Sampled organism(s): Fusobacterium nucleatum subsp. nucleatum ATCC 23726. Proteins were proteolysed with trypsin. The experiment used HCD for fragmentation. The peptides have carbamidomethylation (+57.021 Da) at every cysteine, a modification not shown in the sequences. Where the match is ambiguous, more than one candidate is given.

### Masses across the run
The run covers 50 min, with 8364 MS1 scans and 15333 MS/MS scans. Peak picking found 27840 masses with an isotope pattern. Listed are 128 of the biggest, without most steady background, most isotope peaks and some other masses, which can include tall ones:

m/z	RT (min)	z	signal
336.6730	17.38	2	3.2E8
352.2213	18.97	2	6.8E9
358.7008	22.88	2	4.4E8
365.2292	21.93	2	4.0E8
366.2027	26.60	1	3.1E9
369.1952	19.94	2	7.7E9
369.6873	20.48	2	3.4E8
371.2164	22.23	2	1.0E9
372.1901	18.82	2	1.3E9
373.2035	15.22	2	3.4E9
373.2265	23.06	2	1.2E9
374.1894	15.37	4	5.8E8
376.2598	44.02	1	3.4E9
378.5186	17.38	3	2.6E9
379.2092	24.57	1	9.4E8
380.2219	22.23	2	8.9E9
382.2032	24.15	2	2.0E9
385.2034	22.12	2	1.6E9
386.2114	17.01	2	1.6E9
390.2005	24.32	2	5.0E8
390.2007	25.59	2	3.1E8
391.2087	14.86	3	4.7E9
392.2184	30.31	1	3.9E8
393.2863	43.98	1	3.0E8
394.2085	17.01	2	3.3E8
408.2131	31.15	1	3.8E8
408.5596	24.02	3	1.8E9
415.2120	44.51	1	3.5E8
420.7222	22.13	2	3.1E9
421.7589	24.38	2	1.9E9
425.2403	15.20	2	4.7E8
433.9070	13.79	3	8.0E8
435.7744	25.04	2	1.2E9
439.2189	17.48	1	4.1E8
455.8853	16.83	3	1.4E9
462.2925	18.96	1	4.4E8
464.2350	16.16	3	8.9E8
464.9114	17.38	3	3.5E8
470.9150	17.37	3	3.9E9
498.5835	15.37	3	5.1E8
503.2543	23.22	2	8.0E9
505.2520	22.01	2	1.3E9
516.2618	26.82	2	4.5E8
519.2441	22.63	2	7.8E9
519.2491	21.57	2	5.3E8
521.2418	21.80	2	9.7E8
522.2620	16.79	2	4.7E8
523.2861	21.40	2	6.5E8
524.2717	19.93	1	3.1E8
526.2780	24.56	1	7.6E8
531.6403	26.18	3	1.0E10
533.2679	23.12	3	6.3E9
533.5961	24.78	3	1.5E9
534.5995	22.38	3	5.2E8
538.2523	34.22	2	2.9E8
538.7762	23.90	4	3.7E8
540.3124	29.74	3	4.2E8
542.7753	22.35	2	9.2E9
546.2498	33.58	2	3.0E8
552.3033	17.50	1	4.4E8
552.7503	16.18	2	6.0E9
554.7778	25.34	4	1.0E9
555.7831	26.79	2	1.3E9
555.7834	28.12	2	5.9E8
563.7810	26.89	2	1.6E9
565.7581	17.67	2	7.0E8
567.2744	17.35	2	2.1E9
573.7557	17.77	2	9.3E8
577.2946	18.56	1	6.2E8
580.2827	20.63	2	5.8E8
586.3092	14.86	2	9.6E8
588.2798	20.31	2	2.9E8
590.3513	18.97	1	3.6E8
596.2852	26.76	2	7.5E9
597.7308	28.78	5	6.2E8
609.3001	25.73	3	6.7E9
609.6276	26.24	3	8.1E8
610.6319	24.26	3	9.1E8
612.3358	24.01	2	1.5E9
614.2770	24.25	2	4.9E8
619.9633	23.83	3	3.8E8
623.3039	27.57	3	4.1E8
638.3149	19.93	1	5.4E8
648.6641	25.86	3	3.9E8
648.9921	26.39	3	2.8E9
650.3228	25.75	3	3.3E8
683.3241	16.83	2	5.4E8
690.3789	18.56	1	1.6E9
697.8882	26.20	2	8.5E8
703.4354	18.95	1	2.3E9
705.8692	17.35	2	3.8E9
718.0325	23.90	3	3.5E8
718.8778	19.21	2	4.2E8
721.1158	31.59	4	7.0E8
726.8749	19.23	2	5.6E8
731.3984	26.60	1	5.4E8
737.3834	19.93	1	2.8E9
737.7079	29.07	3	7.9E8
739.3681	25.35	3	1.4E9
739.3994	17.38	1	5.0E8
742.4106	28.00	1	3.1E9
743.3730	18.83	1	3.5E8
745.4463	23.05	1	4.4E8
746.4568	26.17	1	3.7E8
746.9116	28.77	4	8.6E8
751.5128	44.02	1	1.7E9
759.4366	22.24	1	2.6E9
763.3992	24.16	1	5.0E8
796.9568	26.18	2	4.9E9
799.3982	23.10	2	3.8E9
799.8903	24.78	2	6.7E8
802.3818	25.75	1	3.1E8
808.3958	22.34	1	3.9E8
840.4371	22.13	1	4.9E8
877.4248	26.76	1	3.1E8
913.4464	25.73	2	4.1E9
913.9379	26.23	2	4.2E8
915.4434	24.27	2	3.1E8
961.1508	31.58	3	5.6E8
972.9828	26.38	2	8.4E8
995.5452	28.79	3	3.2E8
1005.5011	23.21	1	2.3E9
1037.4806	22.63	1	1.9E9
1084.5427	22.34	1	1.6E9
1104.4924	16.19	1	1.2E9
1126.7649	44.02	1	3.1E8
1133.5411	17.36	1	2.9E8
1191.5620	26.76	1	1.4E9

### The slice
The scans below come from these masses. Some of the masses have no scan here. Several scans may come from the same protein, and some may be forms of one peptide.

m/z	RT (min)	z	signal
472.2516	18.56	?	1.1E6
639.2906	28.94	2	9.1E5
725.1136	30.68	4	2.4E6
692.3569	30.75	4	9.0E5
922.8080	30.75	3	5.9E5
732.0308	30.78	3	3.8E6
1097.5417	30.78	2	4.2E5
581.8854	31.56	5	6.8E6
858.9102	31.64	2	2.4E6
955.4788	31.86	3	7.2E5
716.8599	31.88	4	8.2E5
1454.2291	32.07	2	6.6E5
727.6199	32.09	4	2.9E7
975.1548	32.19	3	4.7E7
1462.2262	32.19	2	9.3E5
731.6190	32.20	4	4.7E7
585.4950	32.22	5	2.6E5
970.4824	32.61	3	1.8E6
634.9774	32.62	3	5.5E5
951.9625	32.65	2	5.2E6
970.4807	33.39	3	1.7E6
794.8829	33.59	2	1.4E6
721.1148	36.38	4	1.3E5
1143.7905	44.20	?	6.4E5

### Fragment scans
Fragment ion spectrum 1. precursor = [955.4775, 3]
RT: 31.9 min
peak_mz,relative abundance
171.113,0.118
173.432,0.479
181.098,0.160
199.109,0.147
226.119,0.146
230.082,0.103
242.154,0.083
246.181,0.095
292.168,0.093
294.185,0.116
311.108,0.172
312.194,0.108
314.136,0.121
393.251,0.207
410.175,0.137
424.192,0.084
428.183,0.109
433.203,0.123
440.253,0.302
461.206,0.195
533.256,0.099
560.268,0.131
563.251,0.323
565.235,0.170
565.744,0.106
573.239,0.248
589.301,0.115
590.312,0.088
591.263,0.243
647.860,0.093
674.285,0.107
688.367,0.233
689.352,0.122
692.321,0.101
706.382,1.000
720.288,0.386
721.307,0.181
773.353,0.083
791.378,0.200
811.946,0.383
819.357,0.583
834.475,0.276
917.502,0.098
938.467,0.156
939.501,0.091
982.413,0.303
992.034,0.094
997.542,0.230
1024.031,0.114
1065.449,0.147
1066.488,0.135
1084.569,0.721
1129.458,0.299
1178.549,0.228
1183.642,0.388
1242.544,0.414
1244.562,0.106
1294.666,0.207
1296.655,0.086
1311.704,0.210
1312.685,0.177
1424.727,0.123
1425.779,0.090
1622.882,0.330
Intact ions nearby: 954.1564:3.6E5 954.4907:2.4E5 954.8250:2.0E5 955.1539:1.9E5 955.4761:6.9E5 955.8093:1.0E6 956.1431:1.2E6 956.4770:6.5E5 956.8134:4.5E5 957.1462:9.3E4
Call: DSN[-17.0265]KYEVYM[+15.9949]LPTLQVSYKPTDFVK (confidence 70%)
Peak identities:
246.181 → y2
393.251 → y3
706.382 → y6
834.475 → y7
997.542 → y8
1084.569 → y9
1183.642 → y10
1311.704 → y11
1622.882 → y14
811.946 → y14 2+
428.183 → b4
720.288 → b6
819.357 → b7
410.175 → b7 2+
982.413 → b8
1129.458 → b9
565.235 → b9 2+
1242.544 → b10
688.367 → y6-H2O
689.352 → y6-NH3
1294.666 → y11-NH3
573.239 → b5-H2O
1178.549 → b10-CH4SO
171.113 → internal-PT-CO
181.098 → internal-PT-H2O
199.109 → internal-PT
226.119 → internal-N[-17.0265]K
242.154 → internal-LQ
292.168 → internal-KY
294.185 → internal-LPT-H2O
311.108 → internal-YM[+15.9949]
312.194 → internal-LPT
314.136 → internal-PTD
424.192 → internal-YM[+15.9949]L
440.253 → internal-PTLQ
461.206 → internal-PTDF

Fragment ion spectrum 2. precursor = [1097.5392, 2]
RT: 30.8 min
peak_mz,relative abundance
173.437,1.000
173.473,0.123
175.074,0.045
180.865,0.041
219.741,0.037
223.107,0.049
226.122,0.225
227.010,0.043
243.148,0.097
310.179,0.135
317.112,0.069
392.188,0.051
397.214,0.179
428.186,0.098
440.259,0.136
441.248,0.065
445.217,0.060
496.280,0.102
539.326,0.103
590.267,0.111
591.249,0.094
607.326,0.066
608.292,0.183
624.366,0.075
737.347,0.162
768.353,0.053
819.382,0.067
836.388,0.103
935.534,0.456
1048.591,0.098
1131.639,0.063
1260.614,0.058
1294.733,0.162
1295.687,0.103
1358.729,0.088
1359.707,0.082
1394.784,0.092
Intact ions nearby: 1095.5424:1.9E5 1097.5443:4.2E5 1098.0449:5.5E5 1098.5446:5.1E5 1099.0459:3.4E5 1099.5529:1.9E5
Call: DSNKYEVYM[+15.9949]LPTLQVSYK (confidence 90%)
Peak identities:
310.179 → y2
397.214 → y3
496.280 → y4
935.534 → y8
1048.591 → y9
1358.729 → y11
317.112 → b3
445.217 → b4
836.388 → b7
607.326 → y5-NH3
428.186 → b4-NH3
590.267 → b5-H2O
591.249 → b5-NH3
175.074 → a2
392.188 → internal-YEV
539.326 → internal-PTLQV

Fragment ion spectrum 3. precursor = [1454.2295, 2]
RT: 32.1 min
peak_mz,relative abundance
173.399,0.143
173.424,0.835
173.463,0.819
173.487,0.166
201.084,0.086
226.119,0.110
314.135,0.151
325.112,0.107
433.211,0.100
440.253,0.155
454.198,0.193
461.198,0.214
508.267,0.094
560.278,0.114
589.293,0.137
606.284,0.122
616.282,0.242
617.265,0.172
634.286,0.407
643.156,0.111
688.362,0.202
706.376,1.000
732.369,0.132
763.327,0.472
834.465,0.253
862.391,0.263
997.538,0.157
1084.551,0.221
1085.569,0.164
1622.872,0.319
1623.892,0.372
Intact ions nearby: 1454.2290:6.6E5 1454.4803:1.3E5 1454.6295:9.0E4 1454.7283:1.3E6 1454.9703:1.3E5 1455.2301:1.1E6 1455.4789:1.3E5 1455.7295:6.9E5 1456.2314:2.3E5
Call: [+26.0157]-DSNKYEVYM[+15.9949]LPTLQVSYKPTDFVK (confidence 40%)
Peak identities:
508.267 → y4
706.376 → y6
834.465 → y7
997.538 → y8
1084.551 → y9
1622.872 → y14
634.286 → b5
763.327 → b6
862.391 → b7
688.362 → y6-H2O
325.112 → b3-H2O
454.198 → b4-NH3
616.282 → b5-H2O
617.265 → b5-NH3
201.084 → a2
606.284 → a5
314.135 → internal-PTD
461.198 → internal-PTDF

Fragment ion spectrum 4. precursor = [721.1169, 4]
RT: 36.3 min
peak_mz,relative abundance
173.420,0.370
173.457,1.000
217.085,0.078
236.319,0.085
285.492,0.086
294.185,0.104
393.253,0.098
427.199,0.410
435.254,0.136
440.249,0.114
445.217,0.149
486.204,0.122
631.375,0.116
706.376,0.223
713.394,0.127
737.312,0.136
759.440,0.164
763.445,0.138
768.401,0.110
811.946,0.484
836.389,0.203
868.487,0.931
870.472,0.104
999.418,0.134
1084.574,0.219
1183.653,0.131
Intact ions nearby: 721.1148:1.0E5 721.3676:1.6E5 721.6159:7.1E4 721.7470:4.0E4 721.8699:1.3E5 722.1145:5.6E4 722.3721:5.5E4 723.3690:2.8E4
Compared with scan 2, the neutral mass is about 687.37 Da heavier. The peaks in common include scan 2's b7. Moved by the same mass: scan 2's y3 to 1084.574 (y9 here), y4 to 1183.653 (y10 here).
Call: DSNKYEVYM[+15.9949]LPTLQVSYKPTDFVK (confidence 90%)
Peak identities:
393.253 → y3
706.376 → y6
1084.574 → y9
1183.653 → y10
811.946 → y14 2+
868.487 → y15 2+
737.312 → b6
836.389 → b7
427.199 → b4-H2O
217.085 → internal-TD

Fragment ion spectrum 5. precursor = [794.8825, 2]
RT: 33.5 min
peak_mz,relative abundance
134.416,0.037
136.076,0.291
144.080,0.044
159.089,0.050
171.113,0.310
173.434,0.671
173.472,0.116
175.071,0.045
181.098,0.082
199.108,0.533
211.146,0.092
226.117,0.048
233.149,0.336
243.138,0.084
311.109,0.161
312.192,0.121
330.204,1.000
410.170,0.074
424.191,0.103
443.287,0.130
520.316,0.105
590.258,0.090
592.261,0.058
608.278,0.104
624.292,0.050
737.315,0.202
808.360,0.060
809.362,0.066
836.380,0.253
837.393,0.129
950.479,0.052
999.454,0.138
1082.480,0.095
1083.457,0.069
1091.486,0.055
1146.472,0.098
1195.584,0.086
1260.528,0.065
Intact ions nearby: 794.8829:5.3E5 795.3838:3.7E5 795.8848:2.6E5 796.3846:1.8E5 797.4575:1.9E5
Call: DSNKYEVYM[+15.9949]LPTL (confidence 99%)
Peak identities:
233.149 → y2
330.204 → y3
443.287 → y4
608.278 → b5
737.315 → b6
836.380 → b7
999.454 → b8
1146.472 → b9
312.192 → y3-H2O
590.258 → b5-H2O
1082.480 → b9-CH4SO
175.071 → a2
171.113 → internal-PT-CO
181.098 → internal-PT-H2O
199.108 → internal-PT
211.146 → internal-LP
311.109 → internal-YM[+15.9949]
424.191 → internal-YM[+15.9949]L
136.076 → imm(Y)

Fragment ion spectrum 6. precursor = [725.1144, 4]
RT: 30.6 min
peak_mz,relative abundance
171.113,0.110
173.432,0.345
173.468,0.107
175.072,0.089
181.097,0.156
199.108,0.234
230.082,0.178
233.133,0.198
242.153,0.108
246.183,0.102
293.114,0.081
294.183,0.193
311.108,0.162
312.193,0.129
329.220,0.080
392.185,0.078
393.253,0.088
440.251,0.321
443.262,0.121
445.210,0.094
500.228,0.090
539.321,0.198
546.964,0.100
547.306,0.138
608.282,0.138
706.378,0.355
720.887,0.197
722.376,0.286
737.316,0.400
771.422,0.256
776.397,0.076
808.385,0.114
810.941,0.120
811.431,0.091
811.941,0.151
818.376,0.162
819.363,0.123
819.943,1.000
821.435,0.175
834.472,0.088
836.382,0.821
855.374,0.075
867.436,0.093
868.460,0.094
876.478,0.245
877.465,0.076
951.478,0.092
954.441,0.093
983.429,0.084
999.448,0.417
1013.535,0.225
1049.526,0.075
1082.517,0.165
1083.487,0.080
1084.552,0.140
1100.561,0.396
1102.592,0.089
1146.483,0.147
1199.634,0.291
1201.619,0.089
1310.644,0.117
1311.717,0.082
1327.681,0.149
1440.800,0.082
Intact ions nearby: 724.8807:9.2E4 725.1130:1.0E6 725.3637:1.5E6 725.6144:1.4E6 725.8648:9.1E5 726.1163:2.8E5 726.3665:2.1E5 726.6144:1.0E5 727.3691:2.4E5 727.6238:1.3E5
Call: DSNKYEVYM[+15.9949]LPTLQVSYKP[+15.9949]TDFVK (confidence 45%)
Peak identities:
246.183 → y2
393.253 → y3
722.376 → y6
1013.535 → y8
1100.561 → y9
1199.634 → y10
1327.681 → y11
1440.800 → y12
720.887 → y12 2+
771.422 → y13 2+
819.943 → y14 2+
546.964 → y14 3+
876.478 → y15 2+
445.210 → b4
737.316 → b6
836.382 → b7
999.448 → b8
500.228 → b8 2+
1146.483 → b9
810.941 → y14-H2O 2+
811.431 → y14-NH3 2+
818.376 → b7-H2O
819.363 → b7-NH3
175.072 → a2
808.385 → a7
171.113 → internal-PT-CO
181.097 → internal-PT-H2O
199.108 → internal-PT
242.153 → internal-LQ
293.114 → internal-YE
294.183 → internal-LPT-H2O
311.108 → internal-YM[+15.9949]
312.193 → internal-LPT
392.185 → internal-YEV
440.251 → internal-PTLQ
539.321 → internal-PTLQV

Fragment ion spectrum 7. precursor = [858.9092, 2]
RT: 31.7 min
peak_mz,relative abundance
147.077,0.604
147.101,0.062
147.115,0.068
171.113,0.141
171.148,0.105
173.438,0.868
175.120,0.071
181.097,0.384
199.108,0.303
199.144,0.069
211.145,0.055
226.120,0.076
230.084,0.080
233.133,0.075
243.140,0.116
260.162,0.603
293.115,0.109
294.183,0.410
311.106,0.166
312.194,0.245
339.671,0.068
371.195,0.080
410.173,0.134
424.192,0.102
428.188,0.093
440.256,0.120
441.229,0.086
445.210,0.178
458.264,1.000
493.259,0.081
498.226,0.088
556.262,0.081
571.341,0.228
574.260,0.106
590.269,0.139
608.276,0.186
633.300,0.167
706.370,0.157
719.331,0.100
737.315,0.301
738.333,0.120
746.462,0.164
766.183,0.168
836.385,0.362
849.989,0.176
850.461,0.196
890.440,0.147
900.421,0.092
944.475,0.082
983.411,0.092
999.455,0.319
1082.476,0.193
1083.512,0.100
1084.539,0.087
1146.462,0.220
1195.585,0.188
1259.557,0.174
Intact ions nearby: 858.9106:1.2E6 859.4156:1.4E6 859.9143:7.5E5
Compared with scan 5, this peptide measures about 128.05 Da heavier. Recurring here: scan 5's b5, b6, b7, b8 and b9. Moved by the same mass: that scan's y3 to 458.264 (y4 here), y4 to 571.341 (y5 here).
Call: DSNKYEVYM[+15.9949]LPTLQ (confidence 99%)
Peak identities:
147.077 → y1
260.162 → y2
458.264 → y4
571.341 → y5
445.210 → b4
608.276 → b5
737.315 → b6
836.385 → b7
999.455 → b8
1146.462 → b9
1259.557 → b10
243.140 → y2-NH3
440.256 → y4-H2O
441.229 → y4-NH3
428.188 → b4-NH3
590.269 → b5-H2O
410.173 → b7-NH3 2+
171.113 → internal-PT-CO
181.097 → internal-PT-H2O
199.108 → internal-PT
211.145 → internal-LP
293.115 → internal-YE
294.183 → internal-LPT-H2O
311.106 → internal-YM[+15.9949]
312.194 → internal-LPT
424.192 → internal-YM[+15.9949]L

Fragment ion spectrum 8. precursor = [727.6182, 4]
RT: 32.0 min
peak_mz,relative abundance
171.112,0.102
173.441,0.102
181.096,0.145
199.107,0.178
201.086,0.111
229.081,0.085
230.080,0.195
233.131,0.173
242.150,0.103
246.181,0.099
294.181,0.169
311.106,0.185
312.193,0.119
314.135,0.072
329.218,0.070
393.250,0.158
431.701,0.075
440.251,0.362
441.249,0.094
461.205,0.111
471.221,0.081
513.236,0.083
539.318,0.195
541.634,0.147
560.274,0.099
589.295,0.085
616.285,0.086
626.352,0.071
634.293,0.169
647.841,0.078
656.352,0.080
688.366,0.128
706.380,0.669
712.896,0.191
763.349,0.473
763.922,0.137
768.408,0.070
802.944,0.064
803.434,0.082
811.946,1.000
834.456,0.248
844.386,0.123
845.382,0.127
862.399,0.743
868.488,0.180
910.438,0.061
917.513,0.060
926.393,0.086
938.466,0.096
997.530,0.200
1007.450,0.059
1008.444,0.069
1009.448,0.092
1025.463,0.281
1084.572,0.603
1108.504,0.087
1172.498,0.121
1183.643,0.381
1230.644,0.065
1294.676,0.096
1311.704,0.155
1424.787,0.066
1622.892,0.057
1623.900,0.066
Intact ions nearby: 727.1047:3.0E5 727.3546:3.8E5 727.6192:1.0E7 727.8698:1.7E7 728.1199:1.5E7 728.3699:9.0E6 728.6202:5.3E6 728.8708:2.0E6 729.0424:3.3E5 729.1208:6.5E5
Relative to scan 4, the neutral mass is about 26.01 Da heavier. The peaks in common include that scan's y3, y6, y9, y10, y14 2+ and y15 2+. Moved by the same mass: that scan's b7 to 862.399.
Call: [+26.0157]-DSNKYEVYM[+15.9949]LPTLQVSYKPTDFVK (confidence 80%)
Peak identities:
246.181 → y2
393.250 → y3
706.380 → y6
997.530 → y8
1084.572 → y9
1183.643 → y10
1311.704 → y11
656.352 → y11 2+
1424.787 → y12
712.896 → y12 2+
1622.892 → y14
811.946 → y14 2+
541.634 → y14 3+
868.488 → y15 2+
229.081 → b2
471.221 → b4
634.293 → b5
862.399 → b7
431.701 → b7 2+
1025.463 → b8
513.236 → b8 2+
1172.498 → b9
688.366 → y6-H2O
1294.676 → y11-NH3
647.841 → y11-NH3 2+
802.944 → y14-H2O 2+
803.434 → y14-NH3 2+
844.386 → b7-H2O
845.382 → b7-NH3
1007.450 → b8-H2O
1008.444 → b8-NH3
1108.504 → b9-CH4SO
201.086 → a2
171.112 → internal-PT-CO
181.096 → internal-PT-H2O
199.107 → internal-PT
242.150 → internal-LQ
294.181 → internal-LPT-H2O
311.106 → internal-YM[+15.9949]
312.193 → internal-LPT
314.135 → internal-PTD
440.251 → internal-PTLQ
461.205 → internal-PTDF
539.318 → internal-PTLQV
560.274 → internal-PTDFV
626.352 → internal-PTLQVS
1623.900 → y14 13C

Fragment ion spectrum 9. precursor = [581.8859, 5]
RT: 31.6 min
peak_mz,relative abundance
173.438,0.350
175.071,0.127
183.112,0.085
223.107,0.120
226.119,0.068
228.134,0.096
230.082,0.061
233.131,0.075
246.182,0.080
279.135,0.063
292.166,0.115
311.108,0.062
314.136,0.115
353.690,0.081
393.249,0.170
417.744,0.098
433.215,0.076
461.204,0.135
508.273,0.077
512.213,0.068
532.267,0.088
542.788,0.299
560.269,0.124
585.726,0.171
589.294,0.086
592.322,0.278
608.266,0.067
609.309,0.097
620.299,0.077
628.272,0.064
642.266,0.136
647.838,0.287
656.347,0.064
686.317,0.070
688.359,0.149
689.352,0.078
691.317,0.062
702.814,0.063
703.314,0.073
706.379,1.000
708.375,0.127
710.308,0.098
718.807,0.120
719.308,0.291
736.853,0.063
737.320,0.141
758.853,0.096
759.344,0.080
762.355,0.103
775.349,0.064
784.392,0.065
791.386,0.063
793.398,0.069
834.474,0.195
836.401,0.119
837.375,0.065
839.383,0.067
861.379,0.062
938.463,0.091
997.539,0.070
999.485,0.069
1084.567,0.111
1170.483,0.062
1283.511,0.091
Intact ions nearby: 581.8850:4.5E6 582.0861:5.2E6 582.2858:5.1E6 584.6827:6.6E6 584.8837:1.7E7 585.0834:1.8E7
Relative to scan 4, this peptide measures about 23.95 Da heavier. Recurring here: scan 4's y3, y6 and y9.
Call: DSNKYEVYM[+15.9949]LPTLQVSYKPTDFVK with an aluminium ion in place of three protons (+23.958 Da) (unlocalised) (confidence 90%)
Peak identities:
246.182 → y2
393.249 → y3
508.273 → y4
706.379 → y6
353.690 → y6 2+
834.474 → y7
417.744 → y7 2+
997.539 → y8
1084.567 → y9
542.788 → y9 2+
592.322 → y10 2+
656.347 → y11 2+
223.107 → b4 2+
608.266 → b5
512.213 → b8 2+
585.726 → b9 2+
1283.511 → b10
642.266 → b10 2+
688.359 → y6-H2O
689.352 → y6-NH3
647.838 → y11-NH3 2+
175.071 → a2
228.134 → internal-QV
292.166 → internal-KY
311.108 → internal-YM[+15.9949]
314.136 → internal-PTD
461.204 → internal-PTDF
560.269 → internal-PTDFV

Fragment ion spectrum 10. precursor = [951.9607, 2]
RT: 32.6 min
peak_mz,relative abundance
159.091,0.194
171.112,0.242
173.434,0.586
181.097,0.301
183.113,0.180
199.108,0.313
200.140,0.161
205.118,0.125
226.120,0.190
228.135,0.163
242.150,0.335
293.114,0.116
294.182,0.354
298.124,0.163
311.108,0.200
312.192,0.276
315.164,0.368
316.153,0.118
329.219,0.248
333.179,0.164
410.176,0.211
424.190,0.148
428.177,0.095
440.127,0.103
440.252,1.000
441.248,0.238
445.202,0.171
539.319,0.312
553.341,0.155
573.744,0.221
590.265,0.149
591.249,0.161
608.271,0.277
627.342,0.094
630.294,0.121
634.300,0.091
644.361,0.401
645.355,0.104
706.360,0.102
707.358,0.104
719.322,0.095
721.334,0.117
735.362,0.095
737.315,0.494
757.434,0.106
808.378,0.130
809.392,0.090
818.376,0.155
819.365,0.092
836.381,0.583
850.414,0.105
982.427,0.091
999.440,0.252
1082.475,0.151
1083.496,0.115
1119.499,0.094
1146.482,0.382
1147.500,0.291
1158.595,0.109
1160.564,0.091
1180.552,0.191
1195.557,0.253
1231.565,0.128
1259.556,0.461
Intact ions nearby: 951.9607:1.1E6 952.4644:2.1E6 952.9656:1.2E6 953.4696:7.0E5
Relative to scan 7, the neutral mass is about 186.10 Da heavier. The peaks in common include scan 7's b4, b5, b6, b7, b8, b9 and b10. Shifted by that mass: scan 7's y1 to 333.179 (y3 here), y4 to 644.361 (y6 here), y5 to 757.434 (y7 here).
Call: DSNKYEVYM[+15.9949]LPTLQVS (confidence 99%)
Peak identities:
205.118 → y2
333.179 → y3
644.361 → y6
757.434 → y7
445.202 → b4
608.271 → b5
737.315 → b6
836.381 → b7
999.440 → b8
1146.482 → b9
573.744 → b9 2+
1259.556 → b10
630.294 → b10 2+
315.164 → y3-H2O
316.153 → y3-NH3
627.342 → y6-NH3
428.177 → b4-NH3
590.265 → b5-H2O
591.249 → b5-NH3
818.376 → b7-H2O
819.365 → b7-NH3
982.427 → b8-NH3
1082.475 → b9-CH4SO
1231.565 → a10
294.182 → internal-LPT-H2O
312.192 → internal-LPT
410.176 → internal-VYM[+15.9949]
424.190 → internal-YM[+15.9949]L
440.252 → internal-PTLQ
539.319 → internal-PTLQV

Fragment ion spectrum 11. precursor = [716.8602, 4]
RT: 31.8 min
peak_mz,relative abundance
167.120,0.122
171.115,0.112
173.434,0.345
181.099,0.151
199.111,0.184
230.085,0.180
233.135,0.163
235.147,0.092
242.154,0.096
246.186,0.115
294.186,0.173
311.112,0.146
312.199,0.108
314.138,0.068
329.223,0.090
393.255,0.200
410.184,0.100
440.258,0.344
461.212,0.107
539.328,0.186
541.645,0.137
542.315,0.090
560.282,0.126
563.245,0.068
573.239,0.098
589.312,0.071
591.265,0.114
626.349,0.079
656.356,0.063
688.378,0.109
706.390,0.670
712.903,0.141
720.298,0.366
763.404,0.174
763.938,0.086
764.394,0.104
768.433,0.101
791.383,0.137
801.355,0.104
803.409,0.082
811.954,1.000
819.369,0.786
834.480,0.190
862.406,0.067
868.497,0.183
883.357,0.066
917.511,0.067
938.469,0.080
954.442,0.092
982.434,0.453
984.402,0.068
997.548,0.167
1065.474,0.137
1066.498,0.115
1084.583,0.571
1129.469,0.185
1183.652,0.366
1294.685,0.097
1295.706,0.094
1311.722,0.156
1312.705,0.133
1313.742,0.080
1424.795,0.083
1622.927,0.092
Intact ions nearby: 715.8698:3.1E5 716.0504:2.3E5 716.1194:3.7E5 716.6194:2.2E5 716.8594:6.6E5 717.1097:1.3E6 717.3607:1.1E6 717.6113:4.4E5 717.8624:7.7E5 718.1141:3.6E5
Relative to scan 4, the neutral mass is about 17.03 Da lighter. Shared peaks include scan 4's y3, y6, y9, y10, y14 2+ and y15 2+. Shifted by that mass: that scan's b6 to 720.298, b7 to 819.369.
Call: DSN[-17.0265]KYEVYM[+15.9949]LPTLQVSYKPTDFVK (confidence 70%)
Peak identities:
246.186 → y2
393.255 → y3
706.390 → y6
834.480 → y7
997.548 → y8
1084.583 → y9
1183.652 → y10
1311.722 → y11
656.356 → y11 2+
1424.795 → y12
712.903 → y12 2+
811.954 → y14 2+
541.645 → y14 3+
868.497 → y15 2+
720.298 → b6
819.369 → b7
410.184 → b7 2+
982.434 → b8
1129.469 → b9
688.378 → y6-H2O
1294.685 → y11-NH3
573.239 → b5-H2O
801.355 → b7-H2O
1065.474 → b9-CH4SO
171.115 → internal-PT-CO
181.099 → internal-PT-H2O
199.111 → internal-PT
242.154 → internal-LQ
294.186 → internal-LPT-H2O
311.112 → internal-YM[+15.9949]
312.199 → internal-LPT
314.138 → internal-PTD
440.258 → internal-PTLQ
461.212 → internal-PTDF
539.328 → internal-PTLQV
560.282 → internal-PTDFV

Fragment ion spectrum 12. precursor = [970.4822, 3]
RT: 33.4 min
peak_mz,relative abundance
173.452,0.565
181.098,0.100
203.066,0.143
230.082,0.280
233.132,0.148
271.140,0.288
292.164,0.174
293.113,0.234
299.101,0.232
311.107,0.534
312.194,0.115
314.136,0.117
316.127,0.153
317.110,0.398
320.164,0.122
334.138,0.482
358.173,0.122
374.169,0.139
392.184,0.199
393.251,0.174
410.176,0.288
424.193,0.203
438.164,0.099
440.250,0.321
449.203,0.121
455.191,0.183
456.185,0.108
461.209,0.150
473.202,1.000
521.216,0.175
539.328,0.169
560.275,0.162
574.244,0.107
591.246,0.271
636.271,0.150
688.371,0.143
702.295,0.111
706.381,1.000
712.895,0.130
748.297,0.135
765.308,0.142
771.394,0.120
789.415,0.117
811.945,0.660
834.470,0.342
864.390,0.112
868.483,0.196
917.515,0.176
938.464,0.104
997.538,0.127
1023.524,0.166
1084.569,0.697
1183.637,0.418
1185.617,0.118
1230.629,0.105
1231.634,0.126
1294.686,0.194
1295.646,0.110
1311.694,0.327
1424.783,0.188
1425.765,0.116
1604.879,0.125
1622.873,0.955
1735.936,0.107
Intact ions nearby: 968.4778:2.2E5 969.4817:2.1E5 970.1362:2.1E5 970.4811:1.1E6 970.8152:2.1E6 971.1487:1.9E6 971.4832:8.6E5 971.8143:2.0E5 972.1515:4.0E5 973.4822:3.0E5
Relative to scan 4, the neutral mass is about 27.99 Da heavier. Shared peaks include that scan's y3, y6, y9, y10, y14 2+ and y15 2+. Moved by the same mass: scan 4's b6 to 765.308.
Call: DSNK[+27.9949]YEVYM[+15.9949]LPTLQVSYKPTDFVK (confidence 90%)
Peak identities:
393.251 → y3
706.381 → y6
834.470 → y7
997.538 → y8
1084.569 → y9
1183.637 → y10
1311.694 → y11
1424.783 → y12
712.895 → y12 2+
1622.873 → y14
811.945 → y14 2+
868.483 → y15 2+
1023.524 → y17 2+
203.066 → b2
317.110 → b3
473.202 → b4
636.271 → b5
765.308 → b6
688.371 → y6-H2O
1294.686 → y11-NH3
1604.879 → y14-H2O
299.101 → b3-H2O
455.191 → b4-H2O
271.140 → internal-NK[+27.9949]
292.164 → internal-YK
293.113 → internal-YE
311.107 → internal-YM[+15.9949]
312.194 → internal-LPT
314.136 → internal-PTD
320.164 → internal-K[+27.9949]Y
358.173 → internal-SNK[+27.9949]
374.169 → internal-YEV-H2O
392.184 → internal-YEV
410.176 → internal-VYM[+15.9949]
424.193 → internal-YM[+15.9949]L
440.250 → internal-PTLQ
449.203 → internal-K[+27.9949]YE
560.275 → internal-PTDFV

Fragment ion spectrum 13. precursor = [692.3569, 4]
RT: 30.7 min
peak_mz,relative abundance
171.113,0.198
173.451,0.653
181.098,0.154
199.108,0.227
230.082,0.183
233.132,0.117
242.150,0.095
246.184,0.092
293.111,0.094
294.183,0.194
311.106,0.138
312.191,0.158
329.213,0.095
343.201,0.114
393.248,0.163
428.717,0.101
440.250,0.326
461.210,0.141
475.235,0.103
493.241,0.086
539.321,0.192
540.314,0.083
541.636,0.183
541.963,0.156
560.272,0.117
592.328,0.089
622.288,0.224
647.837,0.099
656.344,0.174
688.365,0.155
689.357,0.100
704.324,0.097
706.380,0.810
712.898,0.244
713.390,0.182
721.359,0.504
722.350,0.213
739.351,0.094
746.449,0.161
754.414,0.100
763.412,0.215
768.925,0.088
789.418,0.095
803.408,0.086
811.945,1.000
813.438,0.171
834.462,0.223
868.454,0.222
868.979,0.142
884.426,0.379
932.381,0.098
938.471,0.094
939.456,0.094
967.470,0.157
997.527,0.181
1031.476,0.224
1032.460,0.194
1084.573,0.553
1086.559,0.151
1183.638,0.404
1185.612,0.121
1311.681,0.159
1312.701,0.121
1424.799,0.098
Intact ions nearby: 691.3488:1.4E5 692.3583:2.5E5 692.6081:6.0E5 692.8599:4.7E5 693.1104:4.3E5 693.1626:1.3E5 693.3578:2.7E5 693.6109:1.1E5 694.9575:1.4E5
Against scan 4, the neutral mass is about 115.04 Da lighter. Recurring here: scan 4's y3, y6, y9, y10 and y14 2+. Shifted by that mass: scan 4's b7 to 721.359 (b6 here).
Call: SNKYEVYM[+15.9949]LPTLQVSYKPTDFVK (confidence 99%)
Peak identities:
246.184 → y2
393.248 → y3
706.380 → y6
834.462 → y7
997.527 → y8
1084.573 → y9
1183.638 → y10
592.328 → y10 2+
1311.681 → y11
656.344 → y11 2+
1424.799 → y12
712.898 → y12 2+
763.412 → y13 2+
811.945 → y14 2+
541.636 → y14 3+
493.241 → b4
622.288 → b5
721.359 → b6
884.426 → b7
688.365 → y6-H2O
689.357 → y6-NH3
647.837 → y11-NH3 2+
754.414 → y13-H2O 2+
475.235 → b4-H2O
704.324 → b6-NH3
171.113 → internal-PT-CO
181.098 → internal-PT-H2O
199.108 → internal-PT
242.150 → internal-LQ
294.183 → internal-LPT-H2O
311.106 → internal-YM[+15.9949]
312.191 → internal-LPT
343.201 → internal-TLQ
440.250 → internal-PTLQ
539.321 → internal-PTLQV
560.272 → internal-PTDFV

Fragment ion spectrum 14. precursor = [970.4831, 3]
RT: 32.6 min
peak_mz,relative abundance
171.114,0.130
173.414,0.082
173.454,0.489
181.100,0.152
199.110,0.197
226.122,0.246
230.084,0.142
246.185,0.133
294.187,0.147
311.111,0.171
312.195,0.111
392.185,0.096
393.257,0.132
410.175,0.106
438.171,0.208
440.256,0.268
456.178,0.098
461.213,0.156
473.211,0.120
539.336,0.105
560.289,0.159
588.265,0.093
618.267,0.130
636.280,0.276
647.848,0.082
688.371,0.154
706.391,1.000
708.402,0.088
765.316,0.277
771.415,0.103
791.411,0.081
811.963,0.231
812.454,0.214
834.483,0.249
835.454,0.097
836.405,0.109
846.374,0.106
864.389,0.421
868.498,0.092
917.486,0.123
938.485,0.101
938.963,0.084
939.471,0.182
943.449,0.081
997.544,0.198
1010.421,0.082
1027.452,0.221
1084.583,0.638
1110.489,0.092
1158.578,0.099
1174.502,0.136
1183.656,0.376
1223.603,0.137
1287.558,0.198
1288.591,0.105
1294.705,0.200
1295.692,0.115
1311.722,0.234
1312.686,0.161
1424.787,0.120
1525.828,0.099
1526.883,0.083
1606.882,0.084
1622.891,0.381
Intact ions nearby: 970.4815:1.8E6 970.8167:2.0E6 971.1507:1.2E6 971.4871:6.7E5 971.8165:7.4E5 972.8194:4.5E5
Same precursor as scan 12. A modification may sit on another residue here, which would move the fragments between the two sites. The peaks in common include scan 12's y8, y9, y10, y11, y12, y14, y14 2+ and y15 2+.
Call: [+27.9949]-DSNKYEVYM[+15.9949]LPTLQVSYKPTDFVK (confidence 85%)
Peak identities:
246.185 → y2
393.257 → y3
706.391 → y6
834.483 → y7
997.544 → y8
1084.583 → y9
1183.656 → y10
1311.722 → y11
1424.787 → y12
1525.828 → y13
1622.891 → y14
811.963 → y14 2+
868.498 → y15 2+
473.211 → b4
636.280 → b5
765.316 → b6
864.389 → b7
1027.452 → b8
1174.502 → b9
1287.558 → b10
688.371 → y6-H2O
1294.705 → y11-NH3
647.848 → y11-NH3 2+
456.178 → b4-NH3
618.267 → b5-H2O
846.374 → b7-H2O
1010.421 → b8-NH3
1110.489 → b9-CH4SO
171.114 → internal-PT-CO
181.100 → internal-PT-H2O
199.110 → internal-PT
294.187 → internal-LPT-H2O
311.111 → internal-YM[+15.9949]
312.195 → internal-LPT
392.185 → internal-YEV
440.256 → internal-PTLQ
461.213 → internal-PTDF

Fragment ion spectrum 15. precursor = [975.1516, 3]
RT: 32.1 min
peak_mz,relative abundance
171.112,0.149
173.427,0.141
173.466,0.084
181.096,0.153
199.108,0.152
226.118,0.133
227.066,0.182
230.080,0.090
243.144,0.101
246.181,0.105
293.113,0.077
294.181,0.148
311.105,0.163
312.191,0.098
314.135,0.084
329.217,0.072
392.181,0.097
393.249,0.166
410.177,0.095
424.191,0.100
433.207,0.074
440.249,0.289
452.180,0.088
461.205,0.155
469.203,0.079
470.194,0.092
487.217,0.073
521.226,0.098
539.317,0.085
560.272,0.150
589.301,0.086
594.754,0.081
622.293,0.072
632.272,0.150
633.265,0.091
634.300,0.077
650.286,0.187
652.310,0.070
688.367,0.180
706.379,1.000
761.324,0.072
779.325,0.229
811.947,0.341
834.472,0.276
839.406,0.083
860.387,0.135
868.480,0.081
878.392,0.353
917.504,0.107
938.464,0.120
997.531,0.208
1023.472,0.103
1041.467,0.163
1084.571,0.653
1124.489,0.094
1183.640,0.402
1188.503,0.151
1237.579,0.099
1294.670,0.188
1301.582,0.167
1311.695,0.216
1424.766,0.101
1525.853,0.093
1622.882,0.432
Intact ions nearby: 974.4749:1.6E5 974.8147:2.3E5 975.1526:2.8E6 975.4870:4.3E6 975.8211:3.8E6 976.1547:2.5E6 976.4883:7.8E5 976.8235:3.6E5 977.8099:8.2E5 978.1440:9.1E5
Compared with scan 4, this peptide measures about 41.99 Da heavier. Shared peaks include that scan's y3, y6, y9, y10, y14 2+ and y15 2+. Moved by the same mass: scan 4's b6 to 779.325, b7 to 878.392.
Call: [+42.0106]-DSNKYEVYM[+15.9949]LPTLQVSYKPTDFVK (confidence 90%)
Peak identities:
246.181 → y2
393.249 → y3
706.379 → y6
834.472 → y7
997.531 → y8
1084.571 → y9
1183.640 → y10
1311.695 → y11
1424.766 → y12
1525.853 → y13
1622.882 → y14
811.947 → y14 2+
868.480 → y15 2+
487.217 → b4
650.286 → b5
779.325 → b6
878.392 → b7
1041.467 → b8
521.226 → b8 2+
1188.503 → b9
594.754 → b9 2+
1301.582 → b10
688.367 → y6-H2O
1294.670 → y11-NH3
227.066 → b2-H2O
469.203 → b4-H2O
470.194 → b4-NH3
632.272 → b5-H2O
761.324 → b6-H2O
860.387 → b7-H2O
1124.489 → b9-CH4SO
1237.579 → b10-CH4SO
171.112 → internal-PT-CO
181.096 → internal-PT-H2O
199.108 → internal-PT
243.144 → internal-NK
293.113 → internal-YE
294.181 → internal-LPT-H2O
311.105 → internal-YM[+15.9949]
312.191 → internal-LPT
314.135 → internal-PTD
392.181 → internal-YEV
410.177 → internal-VYM[+15.9949]
424.191 → internal-YM[+15.9949]L
440.249 → internal-PTLQ
461.205 → internal-PTDF
539.317 → internal-PTLQV
560.272 → internal-PTDFV

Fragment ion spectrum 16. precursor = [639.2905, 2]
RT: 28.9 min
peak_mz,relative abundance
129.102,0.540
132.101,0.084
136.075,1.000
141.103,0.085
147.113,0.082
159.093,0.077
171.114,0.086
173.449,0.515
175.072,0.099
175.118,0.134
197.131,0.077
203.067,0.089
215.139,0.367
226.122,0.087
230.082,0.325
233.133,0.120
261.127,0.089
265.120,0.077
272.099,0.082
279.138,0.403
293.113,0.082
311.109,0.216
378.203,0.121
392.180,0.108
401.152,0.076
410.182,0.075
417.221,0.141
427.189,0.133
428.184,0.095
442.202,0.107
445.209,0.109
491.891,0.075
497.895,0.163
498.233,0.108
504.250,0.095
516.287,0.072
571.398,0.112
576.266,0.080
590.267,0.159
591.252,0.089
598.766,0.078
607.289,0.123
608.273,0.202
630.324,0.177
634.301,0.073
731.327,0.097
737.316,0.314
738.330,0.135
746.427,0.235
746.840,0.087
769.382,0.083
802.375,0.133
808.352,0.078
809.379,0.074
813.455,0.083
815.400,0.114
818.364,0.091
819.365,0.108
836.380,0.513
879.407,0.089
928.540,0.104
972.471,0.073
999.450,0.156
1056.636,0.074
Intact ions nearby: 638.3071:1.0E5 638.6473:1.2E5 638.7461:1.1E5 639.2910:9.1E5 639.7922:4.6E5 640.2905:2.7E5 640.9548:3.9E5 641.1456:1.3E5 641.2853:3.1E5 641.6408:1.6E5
Compared with scan 5, this peptide measures about 311.18 Da lighter. Shared peaks include that scan's b5, b6, b7 and b8. Moved by the same mass: that scan's y4 to 132.101 (y1 here).
Call: DSNKYEVYM[+15.9949]L (confidence 99%)
Peak identities:
132.101 → y1
279.138 → y2
442.202 → y3
203.067 → b2
445.209 → b4
608.273 → b5
737.316 → b6
836.380 → b7
999.450 → b8
215.139 → y2-CH4SO
261.127 → y2-H2O
378.203 → y3-CH4SO
769.382 → y6-CH4SO
427.189 → b4-H2O
428.184 → b4-NH3
590.267 → b5-H2O
591.252 → b5-NH3
818.364 → b7-H2O
819.365 → b7-NH3
410.182 → b7-NH3 2+
175.072 → a2
607.289 → precursor-CH4SO 2+
392.180 → internal-YEV
136.075 → imm(Y)

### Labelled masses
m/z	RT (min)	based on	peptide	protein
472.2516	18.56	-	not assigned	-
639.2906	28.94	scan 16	DSNKYEVYM[+15.9949]L	Major outer membrane protein (D5RCR8)
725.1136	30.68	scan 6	DSNKYEVYM[+15.9949]LPTLQVSYKP[+15.9949]TDFVK (only a guess)	Major outer membrane protein (D5RCR8), if the peptide is right
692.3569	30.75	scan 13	SNKYEVYM[+15.9949]LPTLQVSYKPTDFVK	Major outer membrane protein (D5RCR8)
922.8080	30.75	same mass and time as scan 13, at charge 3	SNKYEVYM[+15.9949]LPTLQVSYKPTDFVK	Major outer membrane protein (D5RCR8)
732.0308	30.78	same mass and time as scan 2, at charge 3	DSNKYEVYM[+15.9949]LPTLQVSYK	Major outer membrane protein (D5RCR8)
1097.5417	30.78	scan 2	DSNKYEVYM[+15.9949]LPTLQVSYK	Major outer membrane protein (D5RCR8)
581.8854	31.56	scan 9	DSNKYEVYM[+15.9949]LPTLQVSYKPTDFVK, carrying an aluminium ion in place of three protons (+23.958 Da) at an undetermined site	Major outer membrane protein (D5RCR8)
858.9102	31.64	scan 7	DSNKYEVYM[+15.9949]LPTLQ	Major outer membrane protein (D5RCR8)
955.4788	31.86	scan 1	DSN[-17.0265]KYEVYM[+15.9949]LPTLQVSYKPTDFVK (uncertain)	Major outer membrane protein (D5RCR8), if the peptide is right
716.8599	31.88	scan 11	DSN[-17.0265]KYEVYM[+15.9949]LPTLQVSYKPTDFVK (uncertain)	Major outer membrane protein (D5RCR8), if the peptide is right
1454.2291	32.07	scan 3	[+26.0157]-DSNKYEVYM[+15.9949]LPTLQVSYKPTDFVK (only a guess)	Major outer membrane protein (D5RCR8), if the peptide is right
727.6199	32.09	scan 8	[+26.0157]-DSNKYEVYM[+15.9949]LPTLQVSYKPTDFVK (uncertain)	Major outer membrane protein (D5RCR8), if the peptide is right
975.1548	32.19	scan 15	[+42.0106]-DSNKYEVYM[+15.9949]LPTLQVSYKPTDFVK	Major outer membrane protein (D5RCR8)
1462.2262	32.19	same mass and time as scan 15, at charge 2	[+42.0106]-DSNKYEVYM[+15.9949]LPTLQVSYKPTDFVK	Major outer membrane protein (D5RCR8)
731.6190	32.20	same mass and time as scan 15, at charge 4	[+42.0106]-DSNKYEVYM[+15.9949]LPTLQVSYKPTDFVK	Major outer membrane protein (D5RCR8)
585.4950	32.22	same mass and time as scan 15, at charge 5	[+42.0106]-DSNKYEVYM[+15.9949]LPTLQVSYKPTDFVK	Major outer membrane protein (D5RCR8)
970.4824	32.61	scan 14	[+27.9949]-DSNKYEVYM[+15.9949]LPTLQVSYKPTDFVK	Major outer membrane protein (D5RCR8)
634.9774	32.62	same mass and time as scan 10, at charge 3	DSNKYEVYM[+15.9949]LPTLQVS	Major outer membrane protein (D5RCR8)
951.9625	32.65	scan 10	DSNKYEVYM[+15.9949]LPTLQVS	Major outer membrane protein (D5RCR8)
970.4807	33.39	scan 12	DSNK[+27.9949]YEVYM[+15.9949]LPTLQVSYKPTDFVK	Major outer membrane protein (D5RCR8)
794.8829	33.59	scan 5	DSNKYEVYM[+15.9949]LPTL	Major outer membrane protein (D5RCR8)
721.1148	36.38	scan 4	DSNKYEVYM[+15.9949]LPTLQVSYKPTDFVK	Major outer membrane protein (D5RCR8)
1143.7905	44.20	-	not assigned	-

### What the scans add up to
- Scans 2, 4, 5, 7, 9, 10, 12, 13, 14, 15 and 16: 7 peptides of Major outer membrane protein (HMPREF0397_1003, D5RCR8). These scans cover residues 308-331 of its 368 residues. Scans 1, 3, 6, 8 and 11 may belong here too.